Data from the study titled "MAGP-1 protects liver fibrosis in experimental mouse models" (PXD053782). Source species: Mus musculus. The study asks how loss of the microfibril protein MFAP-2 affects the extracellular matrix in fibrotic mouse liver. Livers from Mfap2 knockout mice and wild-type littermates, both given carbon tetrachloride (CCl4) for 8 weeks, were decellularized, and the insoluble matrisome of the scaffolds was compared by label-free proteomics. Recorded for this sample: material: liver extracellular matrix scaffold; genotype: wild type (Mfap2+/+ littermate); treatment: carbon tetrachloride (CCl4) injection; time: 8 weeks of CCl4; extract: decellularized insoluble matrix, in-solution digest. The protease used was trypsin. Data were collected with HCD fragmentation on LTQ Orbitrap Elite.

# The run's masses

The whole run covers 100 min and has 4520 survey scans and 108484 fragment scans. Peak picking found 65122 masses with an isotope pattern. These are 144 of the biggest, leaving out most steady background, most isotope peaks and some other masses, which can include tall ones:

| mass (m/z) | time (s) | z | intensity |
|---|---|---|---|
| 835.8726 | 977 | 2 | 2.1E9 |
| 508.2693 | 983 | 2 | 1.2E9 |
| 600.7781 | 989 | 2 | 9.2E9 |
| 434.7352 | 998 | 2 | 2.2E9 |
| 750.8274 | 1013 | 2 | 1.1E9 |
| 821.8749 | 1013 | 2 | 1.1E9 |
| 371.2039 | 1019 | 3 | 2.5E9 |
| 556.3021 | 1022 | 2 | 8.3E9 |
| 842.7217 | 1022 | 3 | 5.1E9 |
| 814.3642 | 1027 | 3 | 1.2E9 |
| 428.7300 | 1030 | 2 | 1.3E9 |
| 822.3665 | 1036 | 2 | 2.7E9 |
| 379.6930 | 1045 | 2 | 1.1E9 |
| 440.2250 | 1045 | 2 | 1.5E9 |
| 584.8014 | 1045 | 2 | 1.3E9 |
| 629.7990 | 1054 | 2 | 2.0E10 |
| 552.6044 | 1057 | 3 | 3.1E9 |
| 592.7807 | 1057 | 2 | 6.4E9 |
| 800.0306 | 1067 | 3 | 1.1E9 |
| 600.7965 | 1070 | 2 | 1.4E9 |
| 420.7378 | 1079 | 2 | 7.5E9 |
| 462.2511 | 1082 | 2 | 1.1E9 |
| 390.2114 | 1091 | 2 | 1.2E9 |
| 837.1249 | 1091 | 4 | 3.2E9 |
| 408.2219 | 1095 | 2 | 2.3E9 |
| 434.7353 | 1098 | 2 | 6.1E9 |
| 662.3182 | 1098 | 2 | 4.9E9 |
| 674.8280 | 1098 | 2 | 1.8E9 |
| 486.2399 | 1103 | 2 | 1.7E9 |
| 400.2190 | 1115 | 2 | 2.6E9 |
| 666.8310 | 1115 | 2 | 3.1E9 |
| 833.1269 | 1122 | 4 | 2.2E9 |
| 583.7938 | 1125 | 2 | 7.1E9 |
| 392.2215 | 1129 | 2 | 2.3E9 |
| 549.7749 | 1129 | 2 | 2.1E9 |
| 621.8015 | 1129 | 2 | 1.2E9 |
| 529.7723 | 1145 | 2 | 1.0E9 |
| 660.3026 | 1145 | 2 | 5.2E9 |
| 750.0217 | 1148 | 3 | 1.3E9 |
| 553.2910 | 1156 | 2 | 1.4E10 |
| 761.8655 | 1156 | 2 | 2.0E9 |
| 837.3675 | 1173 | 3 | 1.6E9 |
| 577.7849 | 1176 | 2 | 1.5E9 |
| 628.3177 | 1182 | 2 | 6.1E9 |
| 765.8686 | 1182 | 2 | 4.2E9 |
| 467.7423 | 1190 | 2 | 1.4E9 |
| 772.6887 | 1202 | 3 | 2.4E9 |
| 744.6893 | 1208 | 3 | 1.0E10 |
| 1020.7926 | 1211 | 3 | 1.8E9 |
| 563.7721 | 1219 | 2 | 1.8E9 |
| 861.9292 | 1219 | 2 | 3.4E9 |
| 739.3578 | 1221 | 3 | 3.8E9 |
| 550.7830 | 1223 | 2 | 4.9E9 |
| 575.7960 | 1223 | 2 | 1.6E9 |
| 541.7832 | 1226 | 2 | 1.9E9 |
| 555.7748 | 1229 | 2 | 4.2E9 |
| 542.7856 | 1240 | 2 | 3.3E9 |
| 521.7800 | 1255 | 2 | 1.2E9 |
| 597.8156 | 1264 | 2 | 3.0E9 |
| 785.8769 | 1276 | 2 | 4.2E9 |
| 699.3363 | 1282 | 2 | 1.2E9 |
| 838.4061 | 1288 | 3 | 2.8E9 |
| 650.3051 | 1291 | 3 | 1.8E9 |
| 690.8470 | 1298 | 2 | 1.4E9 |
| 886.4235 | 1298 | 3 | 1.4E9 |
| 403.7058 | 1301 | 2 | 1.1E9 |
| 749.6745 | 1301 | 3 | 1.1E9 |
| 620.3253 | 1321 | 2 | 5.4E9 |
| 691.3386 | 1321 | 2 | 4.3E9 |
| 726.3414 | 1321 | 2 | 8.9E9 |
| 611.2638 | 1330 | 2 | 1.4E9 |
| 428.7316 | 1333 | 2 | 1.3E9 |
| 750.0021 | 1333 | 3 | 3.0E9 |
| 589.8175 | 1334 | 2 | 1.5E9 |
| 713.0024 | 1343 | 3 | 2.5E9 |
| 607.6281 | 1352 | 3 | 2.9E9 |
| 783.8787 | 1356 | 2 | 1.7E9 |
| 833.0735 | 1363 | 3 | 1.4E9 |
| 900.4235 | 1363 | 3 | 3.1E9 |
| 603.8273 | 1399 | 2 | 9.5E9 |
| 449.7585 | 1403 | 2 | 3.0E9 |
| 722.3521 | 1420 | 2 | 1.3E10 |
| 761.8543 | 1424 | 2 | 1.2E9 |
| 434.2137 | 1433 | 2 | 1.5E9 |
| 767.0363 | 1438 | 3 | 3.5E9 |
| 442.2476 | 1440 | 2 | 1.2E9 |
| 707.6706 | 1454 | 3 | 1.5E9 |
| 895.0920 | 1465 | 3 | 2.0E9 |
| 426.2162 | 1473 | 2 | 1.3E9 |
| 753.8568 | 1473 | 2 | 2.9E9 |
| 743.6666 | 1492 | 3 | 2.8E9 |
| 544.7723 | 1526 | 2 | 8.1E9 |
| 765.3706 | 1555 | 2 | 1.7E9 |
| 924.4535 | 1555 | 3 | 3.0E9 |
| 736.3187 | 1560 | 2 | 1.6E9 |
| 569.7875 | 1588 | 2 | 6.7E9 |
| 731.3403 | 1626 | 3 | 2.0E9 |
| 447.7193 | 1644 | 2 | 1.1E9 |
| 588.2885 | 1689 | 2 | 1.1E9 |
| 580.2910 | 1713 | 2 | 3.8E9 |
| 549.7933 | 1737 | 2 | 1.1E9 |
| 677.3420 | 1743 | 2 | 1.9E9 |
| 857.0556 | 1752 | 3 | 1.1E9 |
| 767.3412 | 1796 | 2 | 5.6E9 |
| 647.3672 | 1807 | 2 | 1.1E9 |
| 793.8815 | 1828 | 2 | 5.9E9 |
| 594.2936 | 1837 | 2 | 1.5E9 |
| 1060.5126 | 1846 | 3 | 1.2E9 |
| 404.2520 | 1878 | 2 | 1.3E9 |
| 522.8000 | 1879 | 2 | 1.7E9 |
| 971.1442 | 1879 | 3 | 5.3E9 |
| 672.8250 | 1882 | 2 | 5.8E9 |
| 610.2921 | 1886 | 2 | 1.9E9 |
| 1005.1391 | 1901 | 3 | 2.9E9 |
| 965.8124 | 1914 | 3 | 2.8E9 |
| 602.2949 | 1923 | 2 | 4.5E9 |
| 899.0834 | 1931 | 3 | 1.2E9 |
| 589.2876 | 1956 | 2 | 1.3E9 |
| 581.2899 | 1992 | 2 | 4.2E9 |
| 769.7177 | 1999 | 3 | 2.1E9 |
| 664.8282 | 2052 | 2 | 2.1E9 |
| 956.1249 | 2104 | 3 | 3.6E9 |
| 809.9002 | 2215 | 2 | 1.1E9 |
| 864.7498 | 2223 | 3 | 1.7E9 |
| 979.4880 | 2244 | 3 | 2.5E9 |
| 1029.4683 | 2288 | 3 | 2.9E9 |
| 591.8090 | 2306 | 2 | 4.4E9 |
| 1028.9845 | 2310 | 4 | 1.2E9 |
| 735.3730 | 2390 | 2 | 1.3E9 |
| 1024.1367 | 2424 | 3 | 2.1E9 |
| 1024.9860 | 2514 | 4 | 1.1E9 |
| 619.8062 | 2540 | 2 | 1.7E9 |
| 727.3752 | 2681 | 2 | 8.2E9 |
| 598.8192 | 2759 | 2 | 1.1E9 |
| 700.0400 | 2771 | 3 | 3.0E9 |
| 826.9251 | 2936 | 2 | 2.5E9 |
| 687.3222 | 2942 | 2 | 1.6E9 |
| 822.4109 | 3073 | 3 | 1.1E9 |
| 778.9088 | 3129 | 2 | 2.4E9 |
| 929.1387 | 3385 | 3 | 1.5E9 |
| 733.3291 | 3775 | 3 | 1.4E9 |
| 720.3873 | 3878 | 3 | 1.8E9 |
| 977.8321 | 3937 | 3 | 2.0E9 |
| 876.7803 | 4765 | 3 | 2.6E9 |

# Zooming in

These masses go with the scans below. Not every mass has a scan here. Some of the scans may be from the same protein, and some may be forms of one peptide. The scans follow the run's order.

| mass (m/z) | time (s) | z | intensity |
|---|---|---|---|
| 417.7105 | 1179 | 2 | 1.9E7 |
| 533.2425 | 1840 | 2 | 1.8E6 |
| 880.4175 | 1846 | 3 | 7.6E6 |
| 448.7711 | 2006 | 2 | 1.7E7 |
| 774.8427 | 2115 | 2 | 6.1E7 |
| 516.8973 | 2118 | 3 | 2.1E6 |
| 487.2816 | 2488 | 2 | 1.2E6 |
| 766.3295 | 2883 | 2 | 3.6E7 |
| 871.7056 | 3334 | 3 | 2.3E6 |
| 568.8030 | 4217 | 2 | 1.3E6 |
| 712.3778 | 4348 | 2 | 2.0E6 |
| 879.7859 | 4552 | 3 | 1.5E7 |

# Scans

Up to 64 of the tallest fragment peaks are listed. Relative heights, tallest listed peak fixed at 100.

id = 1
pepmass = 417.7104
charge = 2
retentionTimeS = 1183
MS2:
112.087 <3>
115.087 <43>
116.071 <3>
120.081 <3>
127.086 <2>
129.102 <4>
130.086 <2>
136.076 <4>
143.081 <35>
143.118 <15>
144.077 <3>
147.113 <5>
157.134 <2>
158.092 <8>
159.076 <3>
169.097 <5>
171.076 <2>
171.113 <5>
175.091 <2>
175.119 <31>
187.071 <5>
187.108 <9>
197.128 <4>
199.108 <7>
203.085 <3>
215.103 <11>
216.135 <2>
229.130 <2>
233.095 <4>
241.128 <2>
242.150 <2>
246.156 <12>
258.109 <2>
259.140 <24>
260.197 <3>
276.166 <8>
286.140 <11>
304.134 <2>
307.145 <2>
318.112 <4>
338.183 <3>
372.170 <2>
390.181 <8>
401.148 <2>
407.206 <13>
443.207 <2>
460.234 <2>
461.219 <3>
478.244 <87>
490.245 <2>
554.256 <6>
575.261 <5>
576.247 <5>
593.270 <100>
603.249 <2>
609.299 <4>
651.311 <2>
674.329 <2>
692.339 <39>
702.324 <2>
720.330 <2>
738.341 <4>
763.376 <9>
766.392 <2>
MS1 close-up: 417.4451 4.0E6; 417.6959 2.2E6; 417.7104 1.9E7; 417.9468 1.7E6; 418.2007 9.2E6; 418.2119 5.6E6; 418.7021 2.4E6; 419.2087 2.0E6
Interpretation: AAVDAMTR
Probability correct: 99%
Ion assignments: imm R-17 (112.087), a2 (115.087), b2 (143.081), int(AV-28) (143.118), y1-17 (158.092), int(DA-28) (159.076), int(AV) (171.113), int(AM-28) (175.091), y1 (175.119), int(DA) (187.071), int(VD-28) (187.108), int(AM) (203.085), int(VD) (215.103), int(MT) (233.095), b3 (242.150), y2-17 (259.140), y2 (276.166), int(AVD) (286.140), int(AMT) (304.134), int(DAM) (318.112), y3-17 (390.181), y3 (407.206), y4-18 (460.234), y4-17 (461.219), y4 (478.244), y5-18 (575.261), y5-17 (576.247), y5 (593.270), y6-18 (674.329), y6 (692.339), y7 (763.376)

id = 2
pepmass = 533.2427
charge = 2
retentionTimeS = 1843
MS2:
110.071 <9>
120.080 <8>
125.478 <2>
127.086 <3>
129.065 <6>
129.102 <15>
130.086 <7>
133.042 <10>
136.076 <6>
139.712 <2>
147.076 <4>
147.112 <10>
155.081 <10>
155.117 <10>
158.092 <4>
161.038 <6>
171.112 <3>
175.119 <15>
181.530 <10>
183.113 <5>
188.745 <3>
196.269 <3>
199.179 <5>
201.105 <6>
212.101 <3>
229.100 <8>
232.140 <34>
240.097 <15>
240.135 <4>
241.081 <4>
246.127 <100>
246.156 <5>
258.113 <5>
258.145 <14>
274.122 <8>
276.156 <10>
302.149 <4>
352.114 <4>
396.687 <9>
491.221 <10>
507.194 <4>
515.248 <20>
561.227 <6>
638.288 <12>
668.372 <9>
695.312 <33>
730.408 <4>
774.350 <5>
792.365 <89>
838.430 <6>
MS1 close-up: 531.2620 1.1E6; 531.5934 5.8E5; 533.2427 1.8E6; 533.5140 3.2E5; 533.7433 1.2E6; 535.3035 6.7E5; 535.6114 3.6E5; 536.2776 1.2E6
Interpretation: C[Carbamidomethyl]LPGFSGDGR
Probability correct: 99%
Ion assignments: imm F (120.080), int(PG-28) (127.086), a1 (133.042), int(PG) (155.081), y1-17 (158.092), y1 (175.119), y2 (232.140), a2 (246.127), b2 (274.122), int(PGF) (302.149), y8(2+) (396.687), y5 (491.221), int(PGFSGD) (561.227), y6 (638.288), y7 (695.312), y8-18 (774.350), y8 (792.365)

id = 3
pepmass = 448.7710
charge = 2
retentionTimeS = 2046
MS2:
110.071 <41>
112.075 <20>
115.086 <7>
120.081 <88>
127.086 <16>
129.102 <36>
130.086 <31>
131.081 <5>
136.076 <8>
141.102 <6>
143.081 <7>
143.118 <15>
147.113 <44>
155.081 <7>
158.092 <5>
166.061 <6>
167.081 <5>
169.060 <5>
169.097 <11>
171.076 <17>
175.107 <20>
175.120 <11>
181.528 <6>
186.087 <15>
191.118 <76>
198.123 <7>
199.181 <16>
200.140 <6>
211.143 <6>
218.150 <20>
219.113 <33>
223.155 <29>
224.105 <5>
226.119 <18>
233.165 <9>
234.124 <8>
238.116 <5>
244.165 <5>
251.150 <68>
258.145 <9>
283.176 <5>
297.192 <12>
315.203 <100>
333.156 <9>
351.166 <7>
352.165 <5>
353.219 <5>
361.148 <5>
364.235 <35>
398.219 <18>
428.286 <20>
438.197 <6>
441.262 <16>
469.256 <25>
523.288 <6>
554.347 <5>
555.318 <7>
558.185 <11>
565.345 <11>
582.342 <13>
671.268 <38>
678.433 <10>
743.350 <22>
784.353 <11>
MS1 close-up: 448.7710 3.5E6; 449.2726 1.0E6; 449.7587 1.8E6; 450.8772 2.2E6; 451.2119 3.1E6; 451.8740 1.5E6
Interpretation: AFLHIPAK
Probability correct: 99%
Ion assignments: imm H (110.071), imm F (120.081), y1-18 (129.102), y1-17 (130.086), int(PA-28) (141.102), y1 (147.113), int(PA) (169.097), a2 (191.118), y2-18 (200.140), int(IP) (211.143), y2 (218.150), b2 (219.113), int(LH-28) (223.155), int(LH) (251.150), y5(2+) (283.176), y3-18 (297.192), y3 (315.203), int(LHI) (364.235), int(FLH) (398.219), y4 (428.286), a4 (441.262), b4 (469.256), a5 (554.347), y5 (565.345), b5 (582.342), y6 (678.433)

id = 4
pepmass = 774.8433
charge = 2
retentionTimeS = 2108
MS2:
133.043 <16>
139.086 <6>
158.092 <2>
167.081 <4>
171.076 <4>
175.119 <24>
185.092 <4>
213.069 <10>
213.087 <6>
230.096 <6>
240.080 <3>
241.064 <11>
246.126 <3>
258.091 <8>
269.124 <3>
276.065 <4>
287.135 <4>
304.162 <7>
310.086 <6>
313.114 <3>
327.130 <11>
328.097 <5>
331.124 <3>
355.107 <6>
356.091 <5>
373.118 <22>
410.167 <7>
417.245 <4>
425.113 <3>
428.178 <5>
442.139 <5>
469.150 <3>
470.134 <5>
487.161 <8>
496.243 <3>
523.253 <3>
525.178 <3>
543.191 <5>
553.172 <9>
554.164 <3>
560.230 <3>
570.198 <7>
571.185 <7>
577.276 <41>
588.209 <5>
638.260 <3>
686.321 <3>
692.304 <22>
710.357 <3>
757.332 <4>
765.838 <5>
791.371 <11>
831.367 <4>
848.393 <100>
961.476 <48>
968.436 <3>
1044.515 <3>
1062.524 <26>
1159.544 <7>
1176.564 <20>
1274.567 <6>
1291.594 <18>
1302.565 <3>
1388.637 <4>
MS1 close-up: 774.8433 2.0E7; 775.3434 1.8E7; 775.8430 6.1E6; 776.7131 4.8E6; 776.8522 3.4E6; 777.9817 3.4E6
Interpretation: C[Carbamidomethyl]PDNTLGVDC[Carbamidomethyl]IER
Probability correct: 99%
Ion assignments: a1 (133.043), y1-17 (158.092), y1 (175.119), int(PD-28) (185.092), int(PD) (213.087), a2 (230.096), b2-18 (240.080), b2 (258.091), int(DC[Carbamidomethyl]) (276.065), y2-17 (287.135), y2 (304.162), int(DNT-18) (313.114), int(PDN) (327.130), int(DNT) (331.124), b3-18 (355.107), b3 (373.118), y3 (417.245), int(PDNT) (428.178), b4-18 (469.150), b4-17 (470.134), b4 (487.161), y9-17(2+) (523.253), b5-18 (570.198), b5-17 (571.185), y4 (577.276), b5 (588.209), y12-17(2+) (686.321), y5 (692.304), p-18(2+) (765.838), y6 (791.371), y7-17 (831.367), y7 (848.393), y8 (961.476), y9-18 (1044.515), y9 (1062.524), y10-17 (1159.544), y10 (1176.564), y11-17 (1274.567), y11 (1291.594), y12 (1388.637)

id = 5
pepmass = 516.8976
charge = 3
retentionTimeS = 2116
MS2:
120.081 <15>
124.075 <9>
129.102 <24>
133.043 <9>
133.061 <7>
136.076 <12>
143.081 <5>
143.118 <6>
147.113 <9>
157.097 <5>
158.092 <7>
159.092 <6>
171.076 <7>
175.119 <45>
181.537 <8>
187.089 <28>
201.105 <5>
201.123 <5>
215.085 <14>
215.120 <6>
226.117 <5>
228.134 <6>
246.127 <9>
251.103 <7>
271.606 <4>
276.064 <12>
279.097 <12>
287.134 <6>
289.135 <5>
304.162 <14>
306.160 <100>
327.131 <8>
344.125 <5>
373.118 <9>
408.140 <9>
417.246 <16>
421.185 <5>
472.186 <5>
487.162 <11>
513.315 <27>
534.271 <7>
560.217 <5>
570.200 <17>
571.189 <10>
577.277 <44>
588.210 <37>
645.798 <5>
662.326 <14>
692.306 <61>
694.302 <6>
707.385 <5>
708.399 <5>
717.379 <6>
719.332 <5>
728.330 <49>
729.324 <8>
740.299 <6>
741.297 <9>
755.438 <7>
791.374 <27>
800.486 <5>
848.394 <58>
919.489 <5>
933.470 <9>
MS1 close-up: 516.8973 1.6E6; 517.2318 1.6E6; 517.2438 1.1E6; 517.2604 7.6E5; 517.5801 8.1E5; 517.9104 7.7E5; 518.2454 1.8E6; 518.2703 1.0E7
The same neutral mass as scan 4, in a different charge state and at about the same time. Shared peaks include scan 4's b5, y1, y2, y3, y4, y5, y6 and y7.
Interpretation: C[Carbamidomethyl]PDNTLGVDC[Carbamidomethyl]IER
Probability correct: 99%
Ion assignments: int(GV-28) (129.102), a1 (133.043), int(GV) (157.097), y1-17 (158.092), y1 (175.119), int(DC[Carbamidomethyl]) (276.064), y2-17 (287.134), y2 (304.162), int(PDN) (327.131), b3 (373.118), y3 (417.246), b4 (487.162), a5 (560.217), b5-18 (570.200), y4 (577.277), b5 (588.210), y5 (692.306), b7-18 (740.299), y6 (791.374), y7 (848.394)

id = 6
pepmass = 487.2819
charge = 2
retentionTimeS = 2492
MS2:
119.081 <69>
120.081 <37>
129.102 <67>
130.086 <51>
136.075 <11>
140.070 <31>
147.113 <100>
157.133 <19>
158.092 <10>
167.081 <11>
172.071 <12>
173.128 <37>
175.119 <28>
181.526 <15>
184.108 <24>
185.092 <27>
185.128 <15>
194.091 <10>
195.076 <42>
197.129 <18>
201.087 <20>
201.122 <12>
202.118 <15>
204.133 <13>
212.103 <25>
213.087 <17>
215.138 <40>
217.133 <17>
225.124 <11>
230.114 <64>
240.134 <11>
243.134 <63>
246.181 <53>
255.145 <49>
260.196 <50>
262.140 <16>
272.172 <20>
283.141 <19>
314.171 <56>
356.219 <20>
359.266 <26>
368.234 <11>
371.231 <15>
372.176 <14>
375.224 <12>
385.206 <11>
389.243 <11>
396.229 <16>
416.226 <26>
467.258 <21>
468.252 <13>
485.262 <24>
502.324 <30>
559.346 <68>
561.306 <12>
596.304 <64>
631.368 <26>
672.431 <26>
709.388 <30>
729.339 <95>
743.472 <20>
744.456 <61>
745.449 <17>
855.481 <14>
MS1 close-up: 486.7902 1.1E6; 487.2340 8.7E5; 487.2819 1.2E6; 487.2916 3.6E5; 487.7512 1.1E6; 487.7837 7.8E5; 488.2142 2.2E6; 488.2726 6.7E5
Interpretation: TQLELELK
Probability correct: 99%
Ion assignments: y1-18 (129.102), y1-17 (130.086), y1 (147.113), a2 (202.118), b2-18 (212.103), b2-17 (213.087), b2 (230.114), y2 (260.196), int(LEL) (356.219), y3-18 (371.231), int(ELE) (372.176), y3 (389.243), int(LELE) (485.262), y4 (502.324), y5 (631.368), y6 (744.456), y7-17 (855.481)
Probable second peptide in the scan: QTALAELVK (2+), giving y2 (246.181), y3 (359.266), y5 (559.346), y6 (672.431), y7 (743.472)

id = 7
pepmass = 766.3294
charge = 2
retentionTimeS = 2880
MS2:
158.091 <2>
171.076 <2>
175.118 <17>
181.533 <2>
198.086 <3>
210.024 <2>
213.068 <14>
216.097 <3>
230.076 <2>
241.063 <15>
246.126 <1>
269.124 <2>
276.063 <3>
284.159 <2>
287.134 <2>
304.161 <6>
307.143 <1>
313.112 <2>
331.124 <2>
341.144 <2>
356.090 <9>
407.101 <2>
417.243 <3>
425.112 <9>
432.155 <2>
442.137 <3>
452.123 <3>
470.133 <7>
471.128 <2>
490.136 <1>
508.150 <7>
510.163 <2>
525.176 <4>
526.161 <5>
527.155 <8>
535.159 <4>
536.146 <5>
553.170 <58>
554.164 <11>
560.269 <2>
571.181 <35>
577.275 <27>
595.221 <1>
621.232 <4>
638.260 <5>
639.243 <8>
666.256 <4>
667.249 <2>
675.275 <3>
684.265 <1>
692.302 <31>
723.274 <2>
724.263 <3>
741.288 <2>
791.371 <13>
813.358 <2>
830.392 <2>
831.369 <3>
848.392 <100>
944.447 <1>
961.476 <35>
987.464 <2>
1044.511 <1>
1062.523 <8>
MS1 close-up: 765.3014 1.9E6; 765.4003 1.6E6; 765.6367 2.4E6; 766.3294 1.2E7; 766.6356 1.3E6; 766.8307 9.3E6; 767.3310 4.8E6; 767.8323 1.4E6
Relative to scan 5, the neutral mass is about 17.03 Da lighter. Shared peaks include that scan's y1, y2, y3, y4, y5, y6 and y7. Moved by the same mass: scan 5's b3 to 356.090, b4 to 470.133, b5 to 571.181.
Interpretation: C[Pyro-carbamidomethyl]PDNTLGVDC[Carbamidomethyl]IER
Probability correct: 75%
Ion assignments: y1-17 (158.091), y1 (175.118), int(NT-18) (198.086), a2 (213.068), int(NT) (216.097), int(DN) (230.076), b2 (241.063), int(DC[Carbamidomethyl]) (276.063), y2-17 (287.134), y2 (304.161), int(DNT-18) (313.112), int(DNT) (331.124), b3 (356.090), y3 (417.243), int(GVDC[Carbamidomethyl]) (432.155), a4 (442.137), b4-18 (452.123), b4 (470.133), b5-18 (553.170), b5 (571.181), y4 (577.275), b6-18 (666.256), y5-17 (675.275), b6 (684.265), y5 (692.302), b7-18 (723.274), b7-17 (724.263), b7 (741.288), y6 (791.371), y7-17 (831.369), y7 (848.392), y8-17 (944.447), y8 (961.476), y9-18 (1044.511), y9 (1062.523)

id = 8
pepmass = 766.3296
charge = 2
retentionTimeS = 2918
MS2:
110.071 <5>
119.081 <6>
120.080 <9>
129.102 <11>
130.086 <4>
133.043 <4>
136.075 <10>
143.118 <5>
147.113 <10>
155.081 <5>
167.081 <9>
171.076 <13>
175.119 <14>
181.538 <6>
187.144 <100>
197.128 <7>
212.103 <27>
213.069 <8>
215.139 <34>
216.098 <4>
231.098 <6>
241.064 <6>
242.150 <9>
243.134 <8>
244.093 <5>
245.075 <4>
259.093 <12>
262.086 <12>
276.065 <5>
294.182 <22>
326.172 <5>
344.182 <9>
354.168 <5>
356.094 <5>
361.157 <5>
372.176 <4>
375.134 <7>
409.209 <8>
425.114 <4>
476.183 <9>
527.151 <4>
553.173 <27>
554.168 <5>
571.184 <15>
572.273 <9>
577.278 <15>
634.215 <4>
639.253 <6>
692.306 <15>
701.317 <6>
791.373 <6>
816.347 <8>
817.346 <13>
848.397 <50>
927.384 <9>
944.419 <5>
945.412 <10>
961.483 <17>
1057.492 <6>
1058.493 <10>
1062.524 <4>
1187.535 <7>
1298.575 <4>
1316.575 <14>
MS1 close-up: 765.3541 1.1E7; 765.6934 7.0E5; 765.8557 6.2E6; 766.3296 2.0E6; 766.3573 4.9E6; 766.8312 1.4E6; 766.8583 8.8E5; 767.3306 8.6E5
Against scan 5, this peptide measures about 17.03 Da lighter. Shared peaks include scan 5's y1, y4, y5, y6 and y7. Shifted by that mass: scan 5's b3 to 356.094, b5 to 571.184.
Interpretation: C[Pyro-carbamidomethyl]PDNTLGVDC[Carbamidomethyl]IER
Probability correct: 75%
Ion assignments: imm C(cam) (133.043), y1 (175.119), a2 (213.069), b2 (241.064), b3 (356.094), int(VDC[Carbamidomethyl]) (375.134), b5-18 (553.173), b5 (571.184), y4 (577.278), y5 (692.306), y6 (791.373), y7 (848.397), y8 (961.483), y9 (1062.524)

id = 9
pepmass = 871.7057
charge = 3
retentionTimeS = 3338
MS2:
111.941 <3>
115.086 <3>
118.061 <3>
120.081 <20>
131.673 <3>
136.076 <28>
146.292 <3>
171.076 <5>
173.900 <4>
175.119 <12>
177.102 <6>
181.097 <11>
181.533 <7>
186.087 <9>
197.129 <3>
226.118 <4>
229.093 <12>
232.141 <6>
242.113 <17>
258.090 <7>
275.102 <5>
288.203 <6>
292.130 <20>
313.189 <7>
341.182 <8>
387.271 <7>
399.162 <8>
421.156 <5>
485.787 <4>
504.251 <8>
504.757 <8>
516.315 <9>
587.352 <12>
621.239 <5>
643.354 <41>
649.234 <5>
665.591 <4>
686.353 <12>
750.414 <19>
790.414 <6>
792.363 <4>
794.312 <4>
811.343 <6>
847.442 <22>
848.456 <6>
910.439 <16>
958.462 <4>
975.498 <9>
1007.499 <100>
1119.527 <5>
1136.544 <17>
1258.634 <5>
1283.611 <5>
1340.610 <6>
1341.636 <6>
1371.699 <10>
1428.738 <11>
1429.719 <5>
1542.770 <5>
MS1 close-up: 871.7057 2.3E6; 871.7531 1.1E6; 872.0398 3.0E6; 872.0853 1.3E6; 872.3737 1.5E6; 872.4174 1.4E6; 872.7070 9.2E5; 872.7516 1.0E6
Interpretation: YQYGGNQEGEM[Oxidation]GFEPC[Carbamidomethyl]YAEVLR
Probability correct: 99%
Ion assignments: imm F (120.081), imm Y (136.076), y1 (175.119), int(GGN) (229.093), int(PC[Carbamidomethyl]) (258.090), b2-17 (275.102), y2 (288.203), b2 (292.130), y3 (387.271), int(PC[Carbamidomethyl]Y) (421.156), y8(2+) (504.251), y8(2+) M+1 (504.757), y4 (516.315), y5 (587.352), y6 (750.414), b7-17 (794.312), b7 (811.343), y7 (910.439), y8 (1007.499), y9-17 (1119.527), y9 (1136.544), y10 (1283.611)

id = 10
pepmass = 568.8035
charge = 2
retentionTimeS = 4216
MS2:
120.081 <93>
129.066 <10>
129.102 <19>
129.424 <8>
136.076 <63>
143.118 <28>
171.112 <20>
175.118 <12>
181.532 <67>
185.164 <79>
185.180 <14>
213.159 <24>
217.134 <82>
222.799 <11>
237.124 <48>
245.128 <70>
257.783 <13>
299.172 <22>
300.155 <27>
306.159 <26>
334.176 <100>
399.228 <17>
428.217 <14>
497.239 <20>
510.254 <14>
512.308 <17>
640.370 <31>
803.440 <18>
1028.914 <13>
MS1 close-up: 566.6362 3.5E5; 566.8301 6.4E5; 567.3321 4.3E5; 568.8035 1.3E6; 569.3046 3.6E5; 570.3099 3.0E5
Interpretation: VLEGLQYPFA
Probability correct: 99%
Ion assignments: imm F (120.081), imm Y (136.076), int(GL-28) (143.118), int(GL) (171.112), a2 (185.164), b2 (213.159), int(PF-28) (217.134), y2 (237.124), int(PF) (245.128), int(GLQ) (299.172), int(LEG) (300.155), y3 (334.176), b4 (399.228), int(EGLQ) (428.217), y4 (497.239), b5 (512.308), b6 (640.370), b7 (803.440)

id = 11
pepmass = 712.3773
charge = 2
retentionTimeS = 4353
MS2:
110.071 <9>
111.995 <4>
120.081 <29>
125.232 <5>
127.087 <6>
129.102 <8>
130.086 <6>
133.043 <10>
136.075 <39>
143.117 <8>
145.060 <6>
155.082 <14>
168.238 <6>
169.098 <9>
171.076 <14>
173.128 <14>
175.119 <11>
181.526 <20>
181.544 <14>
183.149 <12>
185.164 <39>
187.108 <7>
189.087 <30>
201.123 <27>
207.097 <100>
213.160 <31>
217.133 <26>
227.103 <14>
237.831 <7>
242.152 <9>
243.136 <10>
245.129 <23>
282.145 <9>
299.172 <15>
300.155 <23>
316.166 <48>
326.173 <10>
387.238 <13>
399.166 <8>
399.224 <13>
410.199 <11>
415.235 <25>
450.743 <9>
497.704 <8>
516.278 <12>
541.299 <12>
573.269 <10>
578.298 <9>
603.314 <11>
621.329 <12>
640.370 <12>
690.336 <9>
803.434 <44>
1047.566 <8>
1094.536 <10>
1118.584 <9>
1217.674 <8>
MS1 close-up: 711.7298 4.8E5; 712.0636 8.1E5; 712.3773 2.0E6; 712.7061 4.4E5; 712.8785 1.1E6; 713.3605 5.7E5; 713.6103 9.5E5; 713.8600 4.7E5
Compared with scan 10, this peptide measures about 287.15 Da heavier. Recurring here: that scan's b2, b4, b6 and b7. Moved by the same mass: that scan's y3 to 621.329 (y6 here).
Interpretation: VLEGLQYPFAVTS
Probability correct: 99%
Ion assignments: imm F (120.081), imm Y (136.075), int(VT-28) (173.128), a2 (185.164), y2-18 (189.087), int(VT) (201.123), y2 (207.097), b2 (213.160), int(PF-28) (217.133), int(LQ) (242.152), int(LE) (243.136), int(PF) (245.129), int(LEG-18) (282.145), int(GLQ) (299.172), int(LEG) (300.155), int(PFA) (316.166), b4 (399.224), int(PFAV) (415.235), y6-18 (603.314), y6 (621.329), b6 (640.370), b7 (803.434), b9 (1047.566), b10 (1118.584), b11 (1217.674)

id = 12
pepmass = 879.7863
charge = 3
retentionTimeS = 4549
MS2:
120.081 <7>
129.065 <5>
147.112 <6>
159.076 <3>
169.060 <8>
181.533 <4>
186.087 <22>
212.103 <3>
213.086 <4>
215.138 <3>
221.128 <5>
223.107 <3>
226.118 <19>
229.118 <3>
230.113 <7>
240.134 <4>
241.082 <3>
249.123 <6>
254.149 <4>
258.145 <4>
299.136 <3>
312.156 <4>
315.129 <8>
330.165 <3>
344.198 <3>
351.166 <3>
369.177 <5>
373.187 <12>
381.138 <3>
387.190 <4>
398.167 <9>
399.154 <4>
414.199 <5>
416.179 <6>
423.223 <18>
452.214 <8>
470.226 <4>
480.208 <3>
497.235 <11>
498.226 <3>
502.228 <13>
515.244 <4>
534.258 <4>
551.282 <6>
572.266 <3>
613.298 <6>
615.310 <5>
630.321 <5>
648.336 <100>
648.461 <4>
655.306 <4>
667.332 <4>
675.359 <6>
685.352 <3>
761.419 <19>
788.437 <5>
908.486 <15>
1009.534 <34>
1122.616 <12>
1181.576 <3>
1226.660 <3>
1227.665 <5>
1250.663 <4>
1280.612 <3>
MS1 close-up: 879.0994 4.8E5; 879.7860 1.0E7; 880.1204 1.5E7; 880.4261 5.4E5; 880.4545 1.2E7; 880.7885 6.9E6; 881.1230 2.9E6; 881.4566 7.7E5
Interpretation: GQETVGTLDLGGASTQITFLPQFEK
Probability correct: 99%
Ion assignments: imm F (120.081), int(GA) (129.065), y1 (147.112), int(GT) (159.076), b2-17 (169.060), b2 (186.087), int(TQ-18) (212.103), int(TL) (215.138), int(TF-28) (221.128), int(PQ) (226.118), int(LD) (229.118), int(TQ) (230.113), int(TF) (249.123), y2-18 (258.145), int(ETV-18) (312.156), b3 (315.129), int(ETV) (330.165), int(PQF) (373.187), b4-18 (398.167), b4-17 (399.154), b4 (416.179), y3 (423.223), b5-18 (497.235), int(PQFE) (502.228), b5 (515.244), y4-17 (534.258), y4 (551.282), b6 (572.266), y5-18 (630.321), y5 (648.336), b7-18 (655.306), y6 (761.419), y7 (908.486), y8 (1009.534), y9 (1122.616), b13-18 (1181.576)

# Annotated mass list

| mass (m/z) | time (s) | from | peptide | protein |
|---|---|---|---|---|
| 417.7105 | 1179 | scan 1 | AAVDAMTR | Decr2 |
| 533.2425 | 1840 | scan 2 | C[Carbamidomethyl]LPGFSGDGR | Nid1 |
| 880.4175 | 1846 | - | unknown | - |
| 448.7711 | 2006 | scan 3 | AFLHIPAK | Nid1 |
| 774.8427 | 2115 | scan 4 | C[Carbamidomethyl]PDNTLGVDC[Carbamidomethyl]IER | Nid1 |
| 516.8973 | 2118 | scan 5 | C[Carbamidomethyl]PDNTLGVDC[Carbamidomethyl]IER | Nid1 |
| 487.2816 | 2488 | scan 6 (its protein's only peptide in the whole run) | TQLELELK | Rufy3 (or a close relative) (rests on one peptide) |
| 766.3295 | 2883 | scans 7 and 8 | C[Pyro-carbamidomethyl]PDNTLGVDC[Carbamidomethyl]IER (uncertain) | Nid1, if the peptide is right |
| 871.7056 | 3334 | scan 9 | YQYGGNQEGEM[Oxidation]GFEPC[Carbamidomethyl]YAEVLR | Entpd5 |
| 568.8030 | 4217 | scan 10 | VLEGLQYPFA | Nid1 |
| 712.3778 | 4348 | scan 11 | VLEGLQYPFAVTS | Nid1 |
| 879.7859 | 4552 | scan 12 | GQETVGTLDLGGASTQITFLPQFEK | Entpd5 |

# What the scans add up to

- Scans 2, 3, 4, 5, 10 and 11: 5 peptides of Nidogen-1 (Nid1, P10493). These scans cover residues 787-796, 969-976, 1144-1156 and 1232-1244 of its 1245 residues. Scans 7 and 8 may belong here too.
- Scans 9 and 12: 2 peptides of Ectonucleoside triphosphate diphosphohydrolase 5 (Entpd5, Q9WUZ9). These scans cover residues 190-214 and 287-308 of its 427 residues.